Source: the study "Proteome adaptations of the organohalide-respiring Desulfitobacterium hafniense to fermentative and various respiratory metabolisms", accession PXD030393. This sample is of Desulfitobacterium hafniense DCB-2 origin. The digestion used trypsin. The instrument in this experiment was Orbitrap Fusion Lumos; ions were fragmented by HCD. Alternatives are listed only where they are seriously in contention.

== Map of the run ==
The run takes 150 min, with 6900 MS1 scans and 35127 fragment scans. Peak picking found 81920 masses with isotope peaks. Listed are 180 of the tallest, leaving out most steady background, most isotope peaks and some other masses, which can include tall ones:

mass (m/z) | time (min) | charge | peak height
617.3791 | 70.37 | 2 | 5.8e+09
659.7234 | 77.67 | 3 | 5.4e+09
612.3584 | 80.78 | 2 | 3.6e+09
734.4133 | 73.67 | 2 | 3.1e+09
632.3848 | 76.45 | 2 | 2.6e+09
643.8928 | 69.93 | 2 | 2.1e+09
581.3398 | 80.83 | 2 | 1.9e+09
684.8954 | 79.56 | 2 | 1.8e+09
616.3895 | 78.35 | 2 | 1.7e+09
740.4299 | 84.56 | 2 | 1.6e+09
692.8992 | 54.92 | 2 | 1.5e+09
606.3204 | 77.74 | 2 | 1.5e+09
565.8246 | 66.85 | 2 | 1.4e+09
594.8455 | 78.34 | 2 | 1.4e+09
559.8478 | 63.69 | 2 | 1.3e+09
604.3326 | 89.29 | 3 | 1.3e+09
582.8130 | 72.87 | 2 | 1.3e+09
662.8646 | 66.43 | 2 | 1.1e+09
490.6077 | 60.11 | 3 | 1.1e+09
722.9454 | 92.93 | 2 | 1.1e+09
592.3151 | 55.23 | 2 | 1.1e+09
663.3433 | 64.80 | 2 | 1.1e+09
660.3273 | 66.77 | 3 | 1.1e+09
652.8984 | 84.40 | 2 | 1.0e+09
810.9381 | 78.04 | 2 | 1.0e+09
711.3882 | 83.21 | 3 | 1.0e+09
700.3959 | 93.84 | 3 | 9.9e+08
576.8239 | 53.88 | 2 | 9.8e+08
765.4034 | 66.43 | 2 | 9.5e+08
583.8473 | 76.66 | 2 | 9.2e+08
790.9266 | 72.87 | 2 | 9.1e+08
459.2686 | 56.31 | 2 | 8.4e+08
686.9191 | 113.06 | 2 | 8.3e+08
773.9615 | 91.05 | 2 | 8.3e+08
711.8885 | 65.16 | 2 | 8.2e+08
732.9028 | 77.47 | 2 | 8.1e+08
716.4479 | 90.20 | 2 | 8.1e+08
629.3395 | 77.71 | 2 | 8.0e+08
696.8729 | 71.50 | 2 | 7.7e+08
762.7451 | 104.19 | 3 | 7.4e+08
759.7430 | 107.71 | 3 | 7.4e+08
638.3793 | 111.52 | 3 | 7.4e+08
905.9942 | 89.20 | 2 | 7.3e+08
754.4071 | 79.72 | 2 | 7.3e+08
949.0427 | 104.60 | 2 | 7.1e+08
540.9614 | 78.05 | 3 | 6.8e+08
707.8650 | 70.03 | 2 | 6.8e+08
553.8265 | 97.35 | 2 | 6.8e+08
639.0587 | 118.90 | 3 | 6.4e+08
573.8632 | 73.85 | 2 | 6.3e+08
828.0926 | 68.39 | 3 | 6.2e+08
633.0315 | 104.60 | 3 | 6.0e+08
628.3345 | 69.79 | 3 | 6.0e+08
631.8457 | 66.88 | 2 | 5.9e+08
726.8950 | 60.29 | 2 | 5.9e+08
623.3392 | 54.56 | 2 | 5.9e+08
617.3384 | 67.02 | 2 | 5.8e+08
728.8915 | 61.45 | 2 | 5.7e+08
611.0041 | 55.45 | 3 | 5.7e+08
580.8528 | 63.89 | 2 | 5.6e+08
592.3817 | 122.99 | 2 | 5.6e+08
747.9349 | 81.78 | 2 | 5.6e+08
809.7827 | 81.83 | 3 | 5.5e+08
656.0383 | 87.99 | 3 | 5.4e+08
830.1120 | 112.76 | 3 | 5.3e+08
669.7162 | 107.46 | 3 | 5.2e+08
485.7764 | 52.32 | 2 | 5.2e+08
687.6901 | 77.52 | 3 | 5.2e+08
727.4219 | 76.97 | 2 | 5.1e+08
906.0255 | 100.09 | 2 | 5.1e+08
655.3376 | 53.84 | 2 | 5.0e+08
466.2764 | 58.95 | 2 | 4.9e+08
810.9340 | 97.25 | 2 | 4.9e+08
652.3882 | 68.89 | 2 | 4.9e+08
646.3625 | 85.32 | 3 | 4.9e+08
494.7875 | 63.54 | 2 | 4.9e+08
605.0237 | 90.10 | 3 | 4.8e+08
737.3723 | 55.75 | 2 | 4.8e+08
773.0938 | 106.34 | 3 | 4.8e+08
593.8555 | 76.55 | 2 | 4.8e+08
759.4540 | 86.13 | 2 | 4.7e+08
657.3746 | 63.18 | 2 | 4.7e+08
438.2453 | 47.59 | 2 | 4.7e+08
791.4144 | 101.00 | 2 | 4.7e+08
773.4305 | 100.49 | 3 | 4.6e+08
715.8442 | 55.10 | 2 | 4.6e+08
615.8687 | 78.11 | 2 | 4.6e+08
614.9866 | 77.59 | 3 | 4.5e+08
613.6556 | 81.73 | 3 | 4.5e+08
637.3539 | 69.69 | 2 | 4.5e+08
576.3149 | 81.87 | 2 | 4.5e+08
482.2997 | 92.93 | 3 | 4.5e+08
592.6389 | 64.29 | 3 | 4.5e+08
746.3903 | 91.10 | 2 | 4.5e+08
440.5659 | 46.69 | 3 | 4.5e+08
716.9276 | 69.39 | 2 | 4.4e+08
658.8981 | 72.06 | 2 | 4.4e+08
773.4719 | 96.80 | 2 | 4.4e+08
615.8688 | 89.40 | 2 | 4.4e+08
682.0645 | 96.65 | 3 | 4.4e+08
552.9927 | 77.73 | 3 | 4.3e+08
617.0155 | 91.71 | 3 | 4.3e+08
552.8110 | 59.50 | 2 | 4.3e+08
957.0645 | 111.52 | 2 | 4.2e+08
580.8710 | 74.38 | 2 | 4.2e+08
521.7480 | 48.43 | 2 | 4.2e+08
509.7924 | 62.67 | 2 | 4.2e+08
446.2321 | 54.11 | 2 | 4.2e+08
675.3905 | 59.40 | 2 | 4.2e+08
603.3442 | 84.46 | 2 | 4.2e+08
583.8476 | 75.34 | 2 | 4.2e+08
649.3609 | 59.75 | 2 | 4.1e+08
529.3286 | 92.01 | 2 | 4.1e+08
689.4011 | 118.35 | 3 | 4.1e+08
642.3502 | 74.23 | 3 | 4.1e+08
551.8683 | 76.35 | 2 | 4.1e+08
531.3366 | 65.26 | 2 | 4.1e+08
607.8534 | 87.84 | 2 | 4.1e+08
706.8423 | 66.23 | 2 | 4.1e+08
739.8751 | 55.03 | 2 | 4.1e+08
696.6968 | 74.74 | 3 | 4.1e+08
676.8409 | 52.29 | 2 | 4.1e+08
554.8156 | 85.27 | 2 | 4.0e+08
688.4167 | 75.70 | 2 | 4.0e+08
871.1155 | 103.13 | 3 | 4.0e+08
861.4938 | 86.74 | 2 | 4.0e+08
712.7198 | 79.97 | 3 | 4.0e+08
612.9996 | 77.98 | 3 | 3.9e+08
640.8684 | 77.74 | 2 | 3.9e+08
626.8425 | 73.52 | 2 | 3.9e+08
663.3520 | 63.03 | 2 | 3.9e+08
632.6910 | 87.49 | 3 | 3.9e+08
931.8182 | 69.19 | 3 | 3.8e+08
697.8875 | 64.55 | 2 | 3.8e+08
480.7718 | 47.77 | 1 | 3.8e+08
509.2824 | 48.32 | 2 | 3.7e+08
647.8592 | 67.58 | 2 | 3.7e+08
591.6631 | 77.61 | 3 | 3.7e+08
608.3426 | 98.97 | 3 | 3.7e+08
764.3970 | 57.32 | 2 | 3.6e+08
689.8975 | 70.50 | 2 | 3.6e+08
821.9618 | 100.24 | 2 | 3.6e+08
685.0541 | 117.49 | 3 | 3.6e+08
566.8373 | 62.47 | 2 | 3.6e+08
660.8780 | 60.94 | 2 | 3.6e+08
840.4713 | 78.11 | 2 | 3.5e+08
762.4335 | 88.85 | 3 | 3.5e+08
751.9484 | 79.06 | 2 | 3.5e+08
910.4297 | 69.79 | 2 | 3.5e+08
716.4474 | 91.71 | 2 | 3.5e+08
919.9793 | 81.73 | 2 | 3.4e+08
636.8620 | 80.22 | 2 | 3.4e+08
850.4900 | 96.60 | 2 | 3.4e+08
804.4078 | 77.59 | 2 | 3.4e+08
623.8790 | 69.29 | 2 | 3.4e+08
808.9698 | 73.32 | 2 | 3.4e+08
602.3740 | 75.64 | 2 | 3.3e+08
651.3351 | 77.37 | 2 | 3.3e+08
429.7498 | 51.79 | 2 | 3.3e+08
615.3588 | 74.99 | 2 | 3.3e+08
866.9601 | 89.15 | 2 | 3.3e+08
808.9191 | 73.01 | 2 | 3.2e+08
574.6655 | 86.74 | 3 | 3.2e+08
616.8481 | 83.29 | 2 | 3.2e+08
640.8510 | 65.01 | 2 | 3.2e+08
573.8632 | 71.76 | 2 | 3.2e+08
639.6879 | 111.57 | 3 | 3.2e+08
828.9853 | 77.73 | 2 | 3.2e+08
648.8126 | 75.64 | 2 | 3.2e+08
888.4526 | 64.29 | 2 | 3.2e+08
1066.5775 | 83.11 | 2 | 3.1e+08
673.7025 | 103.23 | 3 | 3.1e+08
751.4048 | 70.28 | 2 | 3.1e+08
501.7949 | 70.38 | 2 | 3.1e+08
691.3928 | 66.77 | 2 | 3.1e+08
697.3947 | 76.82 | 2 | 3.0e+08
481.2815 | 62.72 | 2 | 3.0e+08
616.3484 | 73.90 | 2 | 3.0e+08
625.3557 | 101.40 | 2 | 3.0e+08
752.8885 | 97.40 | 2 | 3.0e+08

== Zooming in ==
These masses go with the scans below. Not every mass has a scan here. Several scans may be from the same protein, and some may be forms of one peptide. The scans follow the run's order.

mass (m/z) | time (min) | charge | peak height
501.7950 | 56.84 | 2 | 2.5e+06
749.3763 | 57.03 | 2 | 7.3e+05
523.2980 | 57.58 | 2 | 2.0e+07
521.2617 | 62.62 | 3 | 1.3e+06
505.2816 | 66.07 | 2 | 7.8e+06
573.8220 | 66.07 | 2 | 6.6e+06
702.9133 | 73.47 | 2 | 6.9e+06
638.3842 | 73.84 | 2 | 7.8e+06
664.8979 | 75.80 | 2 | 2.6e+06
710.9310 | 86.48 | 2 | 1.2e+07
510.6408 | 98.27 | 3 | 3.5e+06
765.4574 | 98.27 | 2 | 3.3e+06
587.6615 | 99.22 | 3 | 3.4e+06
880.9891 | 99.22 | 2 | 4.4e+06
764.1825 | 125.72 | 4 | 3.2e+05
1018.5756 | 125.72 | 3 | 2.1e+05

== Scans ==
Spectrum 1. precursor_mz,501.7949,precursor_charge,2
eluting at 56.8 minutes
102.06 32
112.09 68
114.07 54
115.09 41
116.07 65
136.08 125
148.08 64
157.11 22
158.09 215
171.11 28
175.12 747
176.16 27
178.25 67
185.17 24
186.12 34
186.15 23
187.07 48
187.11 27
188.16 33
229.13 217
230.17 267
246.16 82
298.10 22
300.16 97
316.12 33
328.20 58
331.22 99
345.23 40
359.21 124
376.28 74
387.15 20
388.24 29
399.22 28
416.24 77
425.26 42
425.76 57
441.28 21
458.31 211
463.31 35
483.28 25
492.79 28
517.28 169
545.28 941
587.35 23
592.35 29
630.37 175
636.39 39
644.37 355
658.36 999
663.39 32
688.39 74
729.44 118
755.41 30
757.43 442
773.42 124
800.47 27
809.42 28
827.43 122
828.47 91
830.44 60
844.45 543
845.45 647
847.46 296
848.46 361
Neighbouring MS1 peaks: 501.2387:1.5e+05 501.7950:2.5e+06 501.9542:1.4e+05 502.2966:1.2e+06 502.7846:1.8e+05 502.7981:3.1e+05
Interpretation: (tmt)-EGELVAR - near certain
Interpreted peaks: 102.06 E immonium | 112.09 R-NH3 immonium | 157.11 y1-H2O | 158.09 y1-NH3 | 171.11 int. VA | 175.12 y1 | 187.07 int. GE | 229.13 y2-NH3 | 230.17 cleaved tag | 246.16 y2 | 300.16 int. GEL | 328.20 y3-NH3 | 331.22 a1 | 345.23 y3 | 359.21 b1 | 388.24 a2 | 399.22 int. GELV | 416.24 b2 | 441.28 y4-NH3 | 458.31 y4 | 492.79 parent-H2O 2+ | 517.28 a3 | 545.28 b3 | 587.35 y5 | 630.37 a4 | 644.37 y6 | 658.36 b4 | 729.44 a5 | 757.43 b5 | 800.47 a6 | 828.47 b6

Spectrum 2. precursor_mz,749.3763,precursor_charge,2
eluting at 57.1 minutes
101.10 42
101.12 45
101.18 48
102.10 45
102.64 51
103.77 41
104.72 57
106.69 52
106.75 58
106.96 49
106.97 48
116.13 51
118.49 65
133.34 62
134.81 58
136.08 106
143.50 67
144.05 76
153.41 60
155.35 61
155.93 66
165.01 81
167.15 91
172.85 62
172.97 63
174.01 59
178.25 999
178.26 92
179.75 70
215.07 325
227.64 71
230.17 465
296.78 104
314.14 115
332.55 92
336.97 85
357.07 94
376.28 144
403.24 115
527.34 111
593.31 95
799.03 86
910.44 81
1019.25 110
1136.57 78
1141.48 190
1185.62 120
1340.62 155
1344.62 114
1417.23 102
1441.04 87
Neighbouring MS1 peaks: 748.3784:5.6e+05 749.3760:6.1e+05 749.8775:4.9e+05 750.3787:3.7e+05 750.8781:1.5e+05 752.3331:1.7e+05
Interpretation: no peptide assigned

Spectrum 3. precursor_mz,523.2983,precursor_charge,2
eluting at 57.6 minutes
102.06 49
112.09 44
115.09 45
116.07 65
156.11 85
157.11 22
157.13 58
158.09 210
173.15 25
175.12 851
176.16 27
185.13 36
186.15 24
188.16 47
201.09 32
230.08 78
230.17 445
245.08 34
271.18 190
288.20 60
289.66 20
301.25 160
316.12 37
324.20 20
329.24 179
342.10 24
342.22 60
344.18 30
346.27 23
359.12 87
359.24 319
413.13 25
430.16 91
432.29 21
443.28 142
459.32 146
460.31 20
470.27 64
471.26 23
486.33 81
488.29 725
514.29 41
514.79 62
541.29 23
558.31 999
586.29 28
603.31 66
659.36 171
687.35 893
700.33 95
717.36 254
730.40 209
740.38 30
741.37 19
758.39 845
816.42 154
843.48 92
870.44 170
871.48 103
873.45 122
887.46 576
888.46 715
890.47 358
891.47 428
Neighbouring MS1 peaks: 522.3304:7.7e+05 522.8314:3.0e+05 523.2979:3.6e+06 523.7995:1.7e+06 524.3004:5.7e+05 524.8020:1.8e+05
Interpretation: (tmt)-VNDEALR - near certain
Interpreted peaks: 102.06 E immonium | 112.09 R-NH3 immonium | 157.11 y1-H2O | 157.13 int. AL-CO | 158.09 y1-NH3 | 175.12 y1 | 185.13 int. AL | 201.09 int. EA | 230.08 int. ND | 230.17 cleaved tag | 245.08 int. DE | 271.18 y2-NH3 | 288.20 y2 | 301.25 a1 | 316.12 int. DEA | 329.24 b1 | 342.22 y3-NH3 | 359.12 int. NDE | 359.24 y3 | 430.16 int. NDEA | 443.28 b2 | 470.27 y4-H2O | 471.26 y4-NH3 | 488.29 y4 | 514.29 parent-H2O 2+ | 514.79 parent-NH3 2+ | 541.29 b3-NH3 | 558.31 b3 | 586.29 y5-NH3 | 603.31 y5 | 659.36 a4 | 687.35 b4 | 700.33 y6-NH3 | 717.36 y6 | 730.40 a5 | 740.38 b5-H2O | 741.37 b5-NH3 | 758.39 b5 | 843.48 a6 | 871.48 b6

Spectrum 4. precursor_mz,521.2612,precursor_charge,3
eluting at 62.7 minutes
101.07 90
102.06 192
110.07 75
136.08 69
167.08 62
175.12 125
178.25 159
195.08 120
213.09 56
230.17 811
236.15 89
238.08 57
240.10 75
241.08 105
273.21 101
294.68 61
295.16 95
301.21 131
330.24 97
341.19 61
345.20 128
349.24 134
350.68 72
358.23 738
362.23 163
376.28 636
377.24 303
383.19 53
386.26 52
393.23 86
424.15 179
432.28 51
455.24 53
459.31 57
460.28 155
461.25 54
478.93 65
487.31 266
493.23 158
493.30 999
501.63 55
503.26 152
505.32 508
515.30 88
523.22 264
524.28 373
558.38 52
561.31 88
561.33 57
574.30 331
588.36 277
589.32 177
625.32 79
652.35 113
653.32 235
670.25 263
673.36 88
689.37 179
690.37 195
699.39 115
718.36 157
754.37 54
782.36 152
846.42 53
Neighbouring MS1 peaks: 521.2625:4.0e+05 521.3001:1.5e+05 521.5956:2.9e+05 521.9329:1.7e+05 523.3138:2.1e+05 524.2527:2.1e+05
Interpretation: (tmt)-FM(ox)EEQM(ox)EK(tmt) - near certain
Interpreted peaks: 101.07 Q immonium | 102.06 E immonium | 230.17 cleaved tag | 349.24 a1 | 376.28 y1 | 377.24 b1 | 460.28 b2-CH4SO | 487.31 y2-H2O | 505.32 y2 | 524.28 b2 | 588.36 y3-CH4SO | 589.32 b3-CH4SO | 625.32 a3 | 652.35 y3 | 653.32 b3 | 718.36 b4-CH4SO | 754.37 a4 | 782.36 b4 | 846.42 b5-CH4SO

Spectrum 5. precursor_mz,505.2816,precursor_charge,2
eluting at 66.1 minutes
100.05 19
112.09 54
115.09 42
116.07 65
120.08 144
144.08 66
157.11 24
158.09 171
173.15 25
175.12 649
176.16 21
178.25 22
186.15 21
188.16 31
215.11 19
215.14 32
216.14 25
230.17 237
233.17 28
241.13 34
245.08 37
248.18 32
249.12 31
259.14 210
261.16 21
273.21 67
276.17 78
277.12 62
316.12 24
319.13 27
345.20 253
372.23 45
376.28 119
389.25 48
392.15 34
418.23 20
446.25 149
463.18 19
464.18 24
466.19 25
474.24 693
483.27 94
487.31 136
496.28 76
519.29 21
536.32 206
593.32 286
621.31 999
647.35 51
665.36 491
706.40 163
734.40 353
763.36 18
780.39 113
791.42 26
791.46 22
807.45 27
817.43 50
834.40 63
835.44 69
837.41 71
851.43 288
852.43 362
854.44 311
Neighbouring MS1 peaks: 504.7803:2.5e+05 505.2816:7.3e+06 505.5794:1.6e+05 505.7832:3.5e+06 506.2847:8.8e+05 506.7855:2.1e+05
Interpretation: unknown

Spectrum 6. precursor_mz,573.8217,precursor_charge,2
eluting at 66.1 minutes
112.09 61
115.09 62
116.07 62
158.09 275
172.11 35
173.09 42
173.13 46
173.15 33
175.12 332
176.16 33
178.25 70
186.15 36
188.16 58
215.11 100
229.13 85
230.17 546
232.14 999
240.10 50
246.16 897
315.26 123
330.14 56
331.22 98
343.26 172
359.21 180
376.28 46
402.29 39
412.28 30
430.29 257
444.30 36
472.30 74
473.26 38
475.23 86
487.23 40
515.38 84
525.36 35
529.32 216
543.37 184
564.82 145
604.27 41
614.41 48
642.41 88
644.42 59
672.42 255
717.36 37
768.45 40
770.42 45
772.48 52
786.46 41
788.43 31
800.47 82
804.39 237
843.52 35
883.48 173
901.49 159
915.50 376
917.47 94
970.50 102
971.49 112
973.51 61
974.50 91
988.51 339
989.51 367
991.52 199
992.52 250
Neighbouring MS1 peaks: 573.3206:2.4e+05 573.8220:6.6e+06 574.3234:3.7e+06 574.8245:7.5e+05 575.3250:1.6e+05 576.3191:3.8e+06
Interpretation: (tmt)-LSIEQDGR - near certain
Interpreted peaks: 112.09 R-NH3 immonium | 158.09 y1-NH3 | 175.12 y1 | 215.11 y2-NH3 | 230.17 cleaved tag | 232.14 y2 | 315.26 a1 | 330.14 y3-NH3 | 343.26 b1 | 402.29 a2 | 412.28 b2-H2O | 430.29 b2 | 475.23 y4 | 515.38 a3 | 525.36 b3-H2O | 543.37 b3 | 564.82 parent-H2O 2+ | 604.27 y5 | 644.42 a4 | 672.42 b4 | 717.36 y6 | 772.48 a5 | 800.47 b5 | 804.39 y7 | 915.50 b6

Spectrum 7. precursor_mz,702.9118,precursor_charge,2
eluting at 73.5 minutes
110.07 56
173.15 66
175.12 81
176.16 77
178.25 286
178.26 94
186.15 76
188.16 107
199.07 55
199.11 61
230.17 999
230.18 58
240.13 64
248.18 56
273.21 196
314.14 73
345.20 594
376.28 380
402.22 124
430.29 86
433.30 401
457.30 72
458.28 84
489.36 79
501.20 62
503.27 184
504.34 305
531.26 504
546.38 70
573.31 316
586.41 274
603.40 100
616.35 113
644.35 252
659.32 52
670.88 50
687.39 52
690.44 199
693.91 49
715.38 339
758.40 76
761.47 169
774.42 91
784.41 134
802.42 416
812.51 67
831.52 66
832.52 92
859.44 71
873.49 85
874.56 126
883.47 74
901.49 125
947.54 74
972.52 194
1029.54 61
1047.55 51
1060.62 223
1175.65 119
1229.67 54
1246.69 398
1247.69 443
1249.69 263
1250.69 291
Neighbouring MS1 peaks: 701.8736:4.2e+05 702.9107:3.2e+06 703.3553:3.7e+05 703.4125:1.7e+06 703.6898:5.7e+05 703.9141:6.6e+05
Interpretation: (tmt)-DGELASVAGK(tmt) - near certain
Interpreted peaks: 230.17 cleaved tag | 345.20 b1 | 376.28 y1 | 402.22 b2 | 433.30 y2 | 503.27 a3 | 504.34 y3 | 531.26 b3 | 603.40 y4 | 616.35 a4 | 644.35 b4 | 687.39 a5 | 690.44 y5 | 693.91 parent-H2O 2+ | 715.38 b5 | 761.47 y6 | 774.42 a6 | 784.41 b6-H2O | 802.42 b6 | 873.49 a7 | 874.56 y7 | 883.47 b7-H2O | 901.49 b7 | 972.52 b8 | 1029.54 b9 | 1060.62 y9

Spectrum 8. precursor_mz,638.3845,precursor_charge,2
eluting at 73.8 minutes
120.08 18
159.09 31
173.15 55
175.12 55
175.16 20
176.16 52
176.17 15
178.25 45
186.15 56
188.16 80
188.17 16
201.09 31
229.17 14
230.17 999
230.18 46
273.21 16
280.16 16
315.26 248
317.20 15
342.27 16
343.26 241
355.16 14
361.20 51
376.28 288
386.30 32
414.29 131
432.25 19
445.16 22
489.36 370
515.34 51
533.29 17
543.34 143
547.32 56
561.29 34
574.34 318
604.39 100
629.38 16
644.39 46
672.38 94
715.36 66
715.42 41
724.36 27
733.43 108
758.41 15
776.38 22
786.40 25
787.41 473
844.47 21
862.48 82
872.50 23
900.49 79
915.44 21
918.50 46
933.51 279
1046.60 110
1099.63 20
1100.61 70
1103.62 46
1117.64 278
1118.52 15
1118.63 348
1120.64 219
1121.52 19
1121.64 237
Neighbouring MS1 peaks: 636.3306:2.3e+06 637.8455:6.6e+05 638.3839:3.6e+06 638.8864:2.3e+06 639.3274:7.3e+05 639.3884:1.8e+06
Interpretation: (tmt)-IAEEDLK(tmt) - near certain
Interpreted peaks: 201.09 int. AE | 230.17 cleaved tag | 315.26 a1 | 343.26 b1 | 376.28 y1 | 386.30 a2 | 414.29 b2 | 445.16 int. AEED | 489.36 y2 | 515.34 a3 | 543.34 b3 | 604.39 y3 | 629.38 parent-H2O 2+ | 644.39 a4 | 672.38 b4 | 715.42 y4-H2O | 733.43 y4 | 787.41 b5 | 844.47 y5-H2O | 862.48 y5 | 872.50 a6 | 900.49 b6 | 933.51 y6

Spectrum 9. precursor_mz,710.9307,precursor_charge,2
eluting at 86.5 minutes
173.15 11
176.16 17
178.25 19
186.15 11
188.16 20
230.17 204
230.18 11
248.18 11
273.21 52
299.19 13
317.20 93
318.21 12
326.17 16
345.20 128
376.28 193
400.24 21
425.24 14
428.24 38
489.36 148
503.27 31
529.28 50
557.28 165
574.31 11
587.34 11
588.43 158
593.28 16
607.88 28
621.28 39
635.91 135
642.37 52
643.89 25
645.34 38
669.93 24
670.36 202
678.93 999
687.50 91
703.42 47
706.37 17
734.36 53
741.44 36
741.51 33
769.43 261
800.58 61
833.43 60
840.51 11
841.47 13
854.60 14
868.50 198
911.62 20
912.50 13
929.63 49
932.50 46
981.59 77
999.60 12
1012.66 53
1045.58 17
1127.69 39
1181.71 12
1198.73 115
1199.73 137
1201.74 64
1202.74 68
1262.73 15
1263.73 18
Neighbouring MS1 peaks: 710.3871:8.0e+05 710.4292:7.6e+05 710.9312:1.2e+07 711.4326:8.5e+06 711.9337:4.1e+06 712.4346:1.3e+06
Interpretation: (tmt)-DM(ox)ELVVIK(tmt) - near certain
Interpreted peaks: 230.17 cleaved tag | 317.20 a1 | 345.20 b1 | 376.28 y1 | 428.24 b2-CH4SO | 489.36 y2 | 557.28 b3-CH4SO | 588.43 y3 | 593.28 a3 | 621.28 b3 | 670.36 b4-CH4SO | 678.93 parent-CH4SO 2+ | 687.50 y4 | 706.37 a4 | 734.36 b4 | 769.43 b5-CH4SO | 800.58 y5 | 833.43 b5 | 868.50 b6-CH4SO | 911.62 y6-H2O | 929.63 y6 | 932.50 b6 | 981.59 b7-CH4SO | 1012.66 y7-CH4SO | 1045.58 b7

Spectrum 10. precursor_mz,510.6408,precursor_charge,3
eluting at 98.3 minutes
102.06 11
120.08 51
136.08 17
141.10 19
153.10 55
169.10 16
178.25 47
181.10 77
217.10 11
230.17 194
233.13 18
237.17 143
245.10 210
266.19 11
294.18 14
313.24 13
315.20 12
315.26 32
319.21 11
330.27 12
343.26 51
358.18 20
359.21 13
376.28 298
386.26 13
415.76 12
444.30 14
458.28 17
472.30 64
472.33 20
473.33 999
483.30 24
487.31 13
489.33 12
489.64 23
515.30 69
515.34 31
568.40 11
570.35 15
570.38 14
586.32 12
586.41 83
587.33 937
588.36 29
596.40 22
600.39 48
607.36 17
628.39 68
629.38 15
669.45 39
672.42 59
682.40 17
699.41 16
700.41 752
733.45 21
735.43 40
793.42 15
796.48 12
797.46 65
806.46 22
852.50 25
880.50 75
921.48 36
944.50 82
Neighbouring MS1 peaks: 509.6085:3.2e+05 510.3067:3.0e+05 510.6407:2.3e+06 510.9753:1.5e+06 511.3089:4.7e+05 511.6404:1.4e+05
Interpretation: (tmt)-LEDLPM(ox)LPK(tmt) - near certain
Interpreted peaks: 102.06 E immonium | 217.10 int. PM(ox)-CO | 230.17 cleaved tag | 237.17 y2 2+ | 245.10 int. PM(ox) | 315.20 y6 3+ | 315.26 a1 | 343.26 b1 | 358.18 int. LPM(ox) | 376.28 y1 | 415.76 y5 2+ | 444.30 a2 | 472.30 b2 | 473.33 y2 | 568.40 y3-H2O | 586.41 y3 | 587.33 b3 | 669.45 y4-CH4SO | 672.42 a4 | 682.40 b4-H2O | 700.41 b4 | 733.45 y4 | 797.46 b5 | 880.50 b6-CH4SO | 944.50 b6

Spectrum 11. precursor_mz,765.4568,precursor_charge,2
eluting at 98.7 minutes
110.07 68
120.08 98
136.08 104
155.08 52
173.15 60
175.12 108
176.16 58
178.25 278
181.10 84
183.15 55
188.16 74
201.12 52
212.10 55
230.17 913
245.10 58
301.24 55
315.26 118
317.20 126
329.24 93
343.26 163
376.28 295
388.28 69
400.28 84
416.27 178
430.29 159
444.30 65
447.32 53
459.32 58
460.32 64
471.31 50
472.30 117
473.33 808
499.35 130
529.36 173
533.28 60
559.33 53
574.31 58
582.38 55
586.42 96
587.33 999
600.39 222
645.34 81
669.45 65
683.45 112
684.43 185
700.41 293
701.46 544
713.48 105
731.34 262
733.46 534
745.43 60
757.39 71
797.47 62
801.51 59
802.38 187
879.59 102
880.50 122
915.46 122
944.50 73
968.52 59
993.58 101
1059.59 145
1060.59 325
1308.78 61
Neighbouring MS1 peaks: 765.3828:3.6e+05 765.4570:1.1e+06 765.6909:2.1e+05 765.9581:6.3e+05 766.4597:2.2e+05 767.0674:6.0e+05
Same neutral mass as scan 10, at another charge and at about the same time. Recurring here: scan 10's b3, b4, b5, b6, y1, y2, y3 and y4.
Interpretation: (tmt)-LEDLPM(ox)LPK(tmt) - near certain
Interpreted peaks: 230.17 cleaved tag | 315.26 a1 | 343.26 b1 | 376.28 y1 | 444.30 a2 | 472.30 b2 | 473.33 y2 | 559.33 a3 | 586.42 y3 | 587.33 b3 | 669.45 y4-CH4SO | 700.41 b4 | 733.46 y4 | 797.47 b5 | 879.59 y6-CH4SO | 880.50 b6-CH4SO | 944.50 b6 | 993.58 b7-CH4SO

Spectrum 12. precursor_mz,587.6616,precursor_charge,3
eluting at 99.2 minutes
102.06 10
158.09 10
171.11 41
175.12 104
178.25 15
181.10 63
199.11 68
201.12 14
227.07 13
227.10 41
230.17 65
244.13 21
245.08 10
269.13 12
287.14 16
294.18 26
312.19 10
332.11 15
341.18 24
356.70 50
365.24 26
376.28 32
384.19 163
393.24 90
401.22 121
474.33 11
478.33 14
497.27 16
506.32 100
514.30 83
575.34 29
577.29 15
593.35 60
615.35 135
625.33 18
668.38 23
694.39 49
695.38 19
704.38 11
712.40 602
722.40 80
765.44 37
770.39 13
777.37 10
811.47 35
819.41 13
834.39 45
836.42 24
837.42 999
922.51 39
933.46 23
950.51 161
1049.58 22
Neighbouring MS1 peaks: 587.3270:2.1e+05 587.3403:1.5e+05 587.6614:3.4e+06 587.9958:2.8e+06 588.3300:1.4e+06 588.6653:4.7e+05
Interpretation: (tmt)-YLSEDIVPTLPER - near certain
Interpreted peaks: 102.06 E immonium | 158.09 y1-NH3 | 171.11 int. PT-CO | 175.12 y1 | 181.10 int. PT-H2O | 199.11 int. PT | 201.12 int. LS | 227.07 int. ED-H2O | 227.10 int. PE | 230.17 cleaved tag | 245.08 int. ED | 287.14 y2-NH3 | 294.18 int. PTL-H2O | 312.19 int. PTL | 332.11 int. SED | 356.70 y6 2+ | 365.24 a1 | 384.19 y3-NH3 | 393.24 b1 | 401.22 y3 | 478.33 a2 | 497.27 y4-NH3 | 506.32 b2 | 514.30 y4 | 575.34 b3-H2O | 593.35 b3 | 615.35 y5 | 694.39 y6-H2O | 695.38 y6-NH3 | 704.38 b4-H2O | 712.40 y6 | 722.40 b4 | 811.47 y7 | 819.41 b5-H2O | 837.42 b5 | 922.51 a6 | 950.51 b6 | 1049.58 b7

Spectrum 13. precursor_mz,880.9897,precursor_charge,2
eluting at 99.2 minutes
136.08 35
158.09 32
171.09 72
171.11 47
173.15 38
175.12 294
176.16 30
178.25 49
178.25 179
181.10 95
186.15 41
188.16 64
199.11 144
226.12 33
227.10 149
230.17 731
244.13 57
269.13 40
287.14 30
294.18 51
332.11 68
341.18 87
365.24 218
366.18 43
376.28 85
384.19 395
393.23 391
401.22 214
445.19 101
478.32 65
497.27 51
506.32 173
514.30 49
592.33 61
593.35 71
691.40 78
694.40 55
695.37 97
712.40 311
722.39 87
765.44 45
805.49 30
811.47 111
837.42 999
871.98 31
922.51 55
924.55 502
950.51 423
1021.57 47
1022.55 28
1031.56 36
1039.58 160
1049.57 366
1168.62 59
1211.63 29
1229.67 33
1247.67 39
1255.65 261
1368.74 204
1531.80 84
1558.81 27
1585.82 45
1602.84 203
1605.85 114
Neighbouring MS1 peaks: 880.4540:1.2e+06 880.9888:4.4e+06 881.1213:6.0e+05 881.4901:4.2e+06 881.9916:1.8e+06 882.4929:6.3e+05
Same neutral mass as scan 12, in a different charge state and at about the same time. Recurring here: that scan's b5, b6, b7, y1, y3, y4, y6 and y7.
Interpretation: (tmt)-YLSEDIVPTLPER - near certain
Interpreted peaks: 136.08 Y immonium | 158.09 y1-NH3 | 171.11 int. PT-CO | 175.12 y1 | 181.10 int. PT-H2O | 199.11 int. PT | 227.10 int. PE | 230.17 cleaved tag | 287.14 y2-NH3 | 332.11 int. SED | 365.24 a1 | 384.19 y3-NH3 | 393.23 b1 | 401.22 y3 | 445.19 int. LSED | 478.32 a2 | 497.27 y4-NH3 | 506.32 b2 | 514.30 y4 | 593.35 b3 | 694.40 a4 | 695.37 y6-NH3 | 712.40 y6 | 722.39 b4 | 811.47 y7 | 837.42 b5 | 871.98 parent-H2O 2+ | 922.51 a6 | 924.55 y8 | 950.51 b6 | 1021.57 y9-H2O | 1022.55 y9-NH3 | 1031.56 b7-H2O | 1039.58 y9 | 1049.57 b7 | 1168.62 y10 | 1229.67 b9-H2O | 1247.67 b9 | 1255.65 y11 | 1368.74 y12

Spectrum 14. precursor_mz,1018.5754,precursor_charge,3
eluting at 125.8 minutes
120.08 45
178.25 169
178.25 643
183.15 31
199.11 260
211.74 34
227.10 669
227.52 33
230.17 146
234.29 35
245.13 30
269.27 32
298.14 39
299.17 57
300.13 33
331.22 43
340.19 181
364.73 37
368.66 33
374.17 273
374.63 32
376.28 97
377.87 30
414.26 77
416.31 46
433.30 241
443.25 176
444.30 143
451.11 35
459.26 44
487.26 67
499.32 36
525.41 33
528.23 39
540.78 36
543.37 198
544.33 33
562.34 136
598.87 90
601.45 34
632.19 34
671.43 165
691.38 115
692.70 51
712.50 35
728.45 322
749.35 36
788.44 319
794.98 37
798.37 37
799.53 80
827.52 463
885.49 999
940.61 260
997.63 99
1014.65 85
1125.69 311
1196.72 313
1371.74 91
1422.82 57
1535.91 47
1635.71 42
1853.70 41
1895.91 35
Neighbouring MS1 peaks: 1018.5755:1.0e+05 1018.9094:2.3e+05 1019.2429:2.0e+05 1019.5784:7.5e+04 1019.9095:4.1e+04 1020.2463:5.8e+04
Interpretation: (tmt)-TIVQGVLGQAPELFPEFLPPEEGK(tmt) - near certain
Interpreted peaks: 120.08 F immonium | 199.11 int. PE-CO | 227.10 int. PE | 230.17 cleaved tag | 245.13 int. FP | 298.14 int. APE | 299.17 int. LGQ | 331.22 b1 | 340.19 int. PEL | 374.17 int. FPE | 376.28 y1 | 416.31 a2 | 433.30 y2 | 443.25 y6 2+ | 444.30 b2 | 487.26 int. PELF | 543.37 b3 | 544.33 y3-H2O | 562.34 y3 | 671.43 b4 | 691.38 y4 | 728.45 b5 | 788.44 y5 | 799.53 a6 | 827.52 b6 | 885.49 y6 | 940.61 b7 | 997.63 b8 | 1125.69 b9 | 1196.72 b10 | 1371.74 y10 | 1422.82 b12 | 1535.91 b13

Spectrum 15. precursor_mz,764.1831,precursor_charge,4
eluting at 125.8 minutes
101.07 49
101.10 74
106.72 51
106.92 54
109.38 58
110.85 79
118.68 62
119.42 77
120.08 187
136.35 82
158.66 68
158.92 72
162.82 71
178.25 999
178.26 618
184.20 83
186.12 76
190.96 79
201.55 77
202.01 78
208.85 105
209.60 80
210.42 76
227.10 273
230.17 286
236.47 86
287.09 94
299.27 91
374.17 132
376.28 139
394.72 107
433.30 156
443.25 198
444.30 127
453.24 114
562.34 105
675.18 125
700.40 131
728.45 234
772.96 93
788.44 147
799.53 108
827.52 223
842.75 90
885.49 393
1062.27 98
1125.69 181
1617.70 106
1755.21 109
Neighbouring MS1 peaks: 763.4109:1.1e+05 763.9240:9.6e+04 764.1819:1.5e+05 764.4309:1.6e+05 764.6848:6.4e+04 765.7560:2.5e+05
The same neutral mass as scan 14, in a different charge state and at about the same time. Shared peaks include scan 14's b6, b9, y1, y2, y3, y5, y6 and y6 2+.
Interpretation: (tmt)-TIVQGVLGQAPELFPEFLPPEEGK(tmt) - very likely
Interpreted peaks: 120.08 F immonium | 230.17 cleaved tag | 374.17 int. FPE | 376.28 y1 | 394.72 y5 2+ | 433.30 y2 | 443.25 y6 2+ | 444.30 b2 | 562.34 y3 | 728.45 b5 | 788.44 y5 | 799.53 a6 | 827.52 b6 | 885.49 y6 | 1125.69 b9

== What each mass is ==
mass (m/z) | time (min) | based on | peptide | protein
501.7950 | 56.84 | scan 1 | (tmt)-EGELVAR | topB
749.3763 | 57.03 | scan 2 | no label | -
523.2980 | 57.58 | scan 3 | (tmt)-VNDEALR | topB
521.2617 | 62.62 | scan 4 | (tmt)-FM(ox)EEQM(ox)EK(tmt) | ATP-dependent DNA helicase RecG (B8FS62)
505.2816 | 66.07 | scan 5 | no label | -
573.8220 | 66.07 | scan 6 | (tmt)-LSIEQDGR | ATP-dependent DNA helicase RecG (B8FS62)
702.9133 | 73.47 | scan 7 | (tmt)-DGELASVAGK(tmt) | ATP-dependent DNA helicase RecG (B8FS62)
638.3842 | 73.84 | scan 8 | (tmt)-IAEEDLK(tmt) | ATP-dependent DNA helicase RecG (B8FS62)
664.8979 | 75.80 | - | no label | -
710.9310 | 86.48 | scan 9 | (tmt)-DM(ox)ELVVIK(tmt) | topB
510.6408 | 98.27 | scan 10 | (tmt)-LEDLPM(ox)LPK(tmt) | topB
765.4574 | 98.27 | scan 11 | (tmt)-LEDLPM(ox)LPK(tmt) | topB
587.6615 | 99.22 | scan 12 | (tmt)-YLSEDIVPTLPER | topB
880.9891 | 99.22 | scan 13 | (tmt)-YLSEDIVPTLPER | topB
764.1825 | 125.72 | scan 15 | (tmt)-TIVQGVLGQAPELFPEFLPPEEGK(tmt) | ATP-dependent DNA helicase RecG (B8FS62)
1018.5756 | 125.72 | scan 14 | (tmt)-TIVQGVLGQAPELFPEFLPPEEGK(tmt) | ATP-dependent DNA helicase RecG (B8FS62)

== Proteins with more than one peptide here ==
- Scans 1, 3, 9, 10, 11, 12 and 13: 5 peptides of DNA topoisomerase 3 (topB, B8FZ29). These scans cover residues 63-79, 109-115, 317-329 and 497-503 of its 729 residues.
- Scans 4, 6, 7, 8, 14 and 15: 5 peptides of ATP-dependent DNA helicase RecG (Dhaf_3834, B8FS62). These scans cover residues 191-200, 216-223, 293-316, 590-597 and 733-739 of its 805 residues.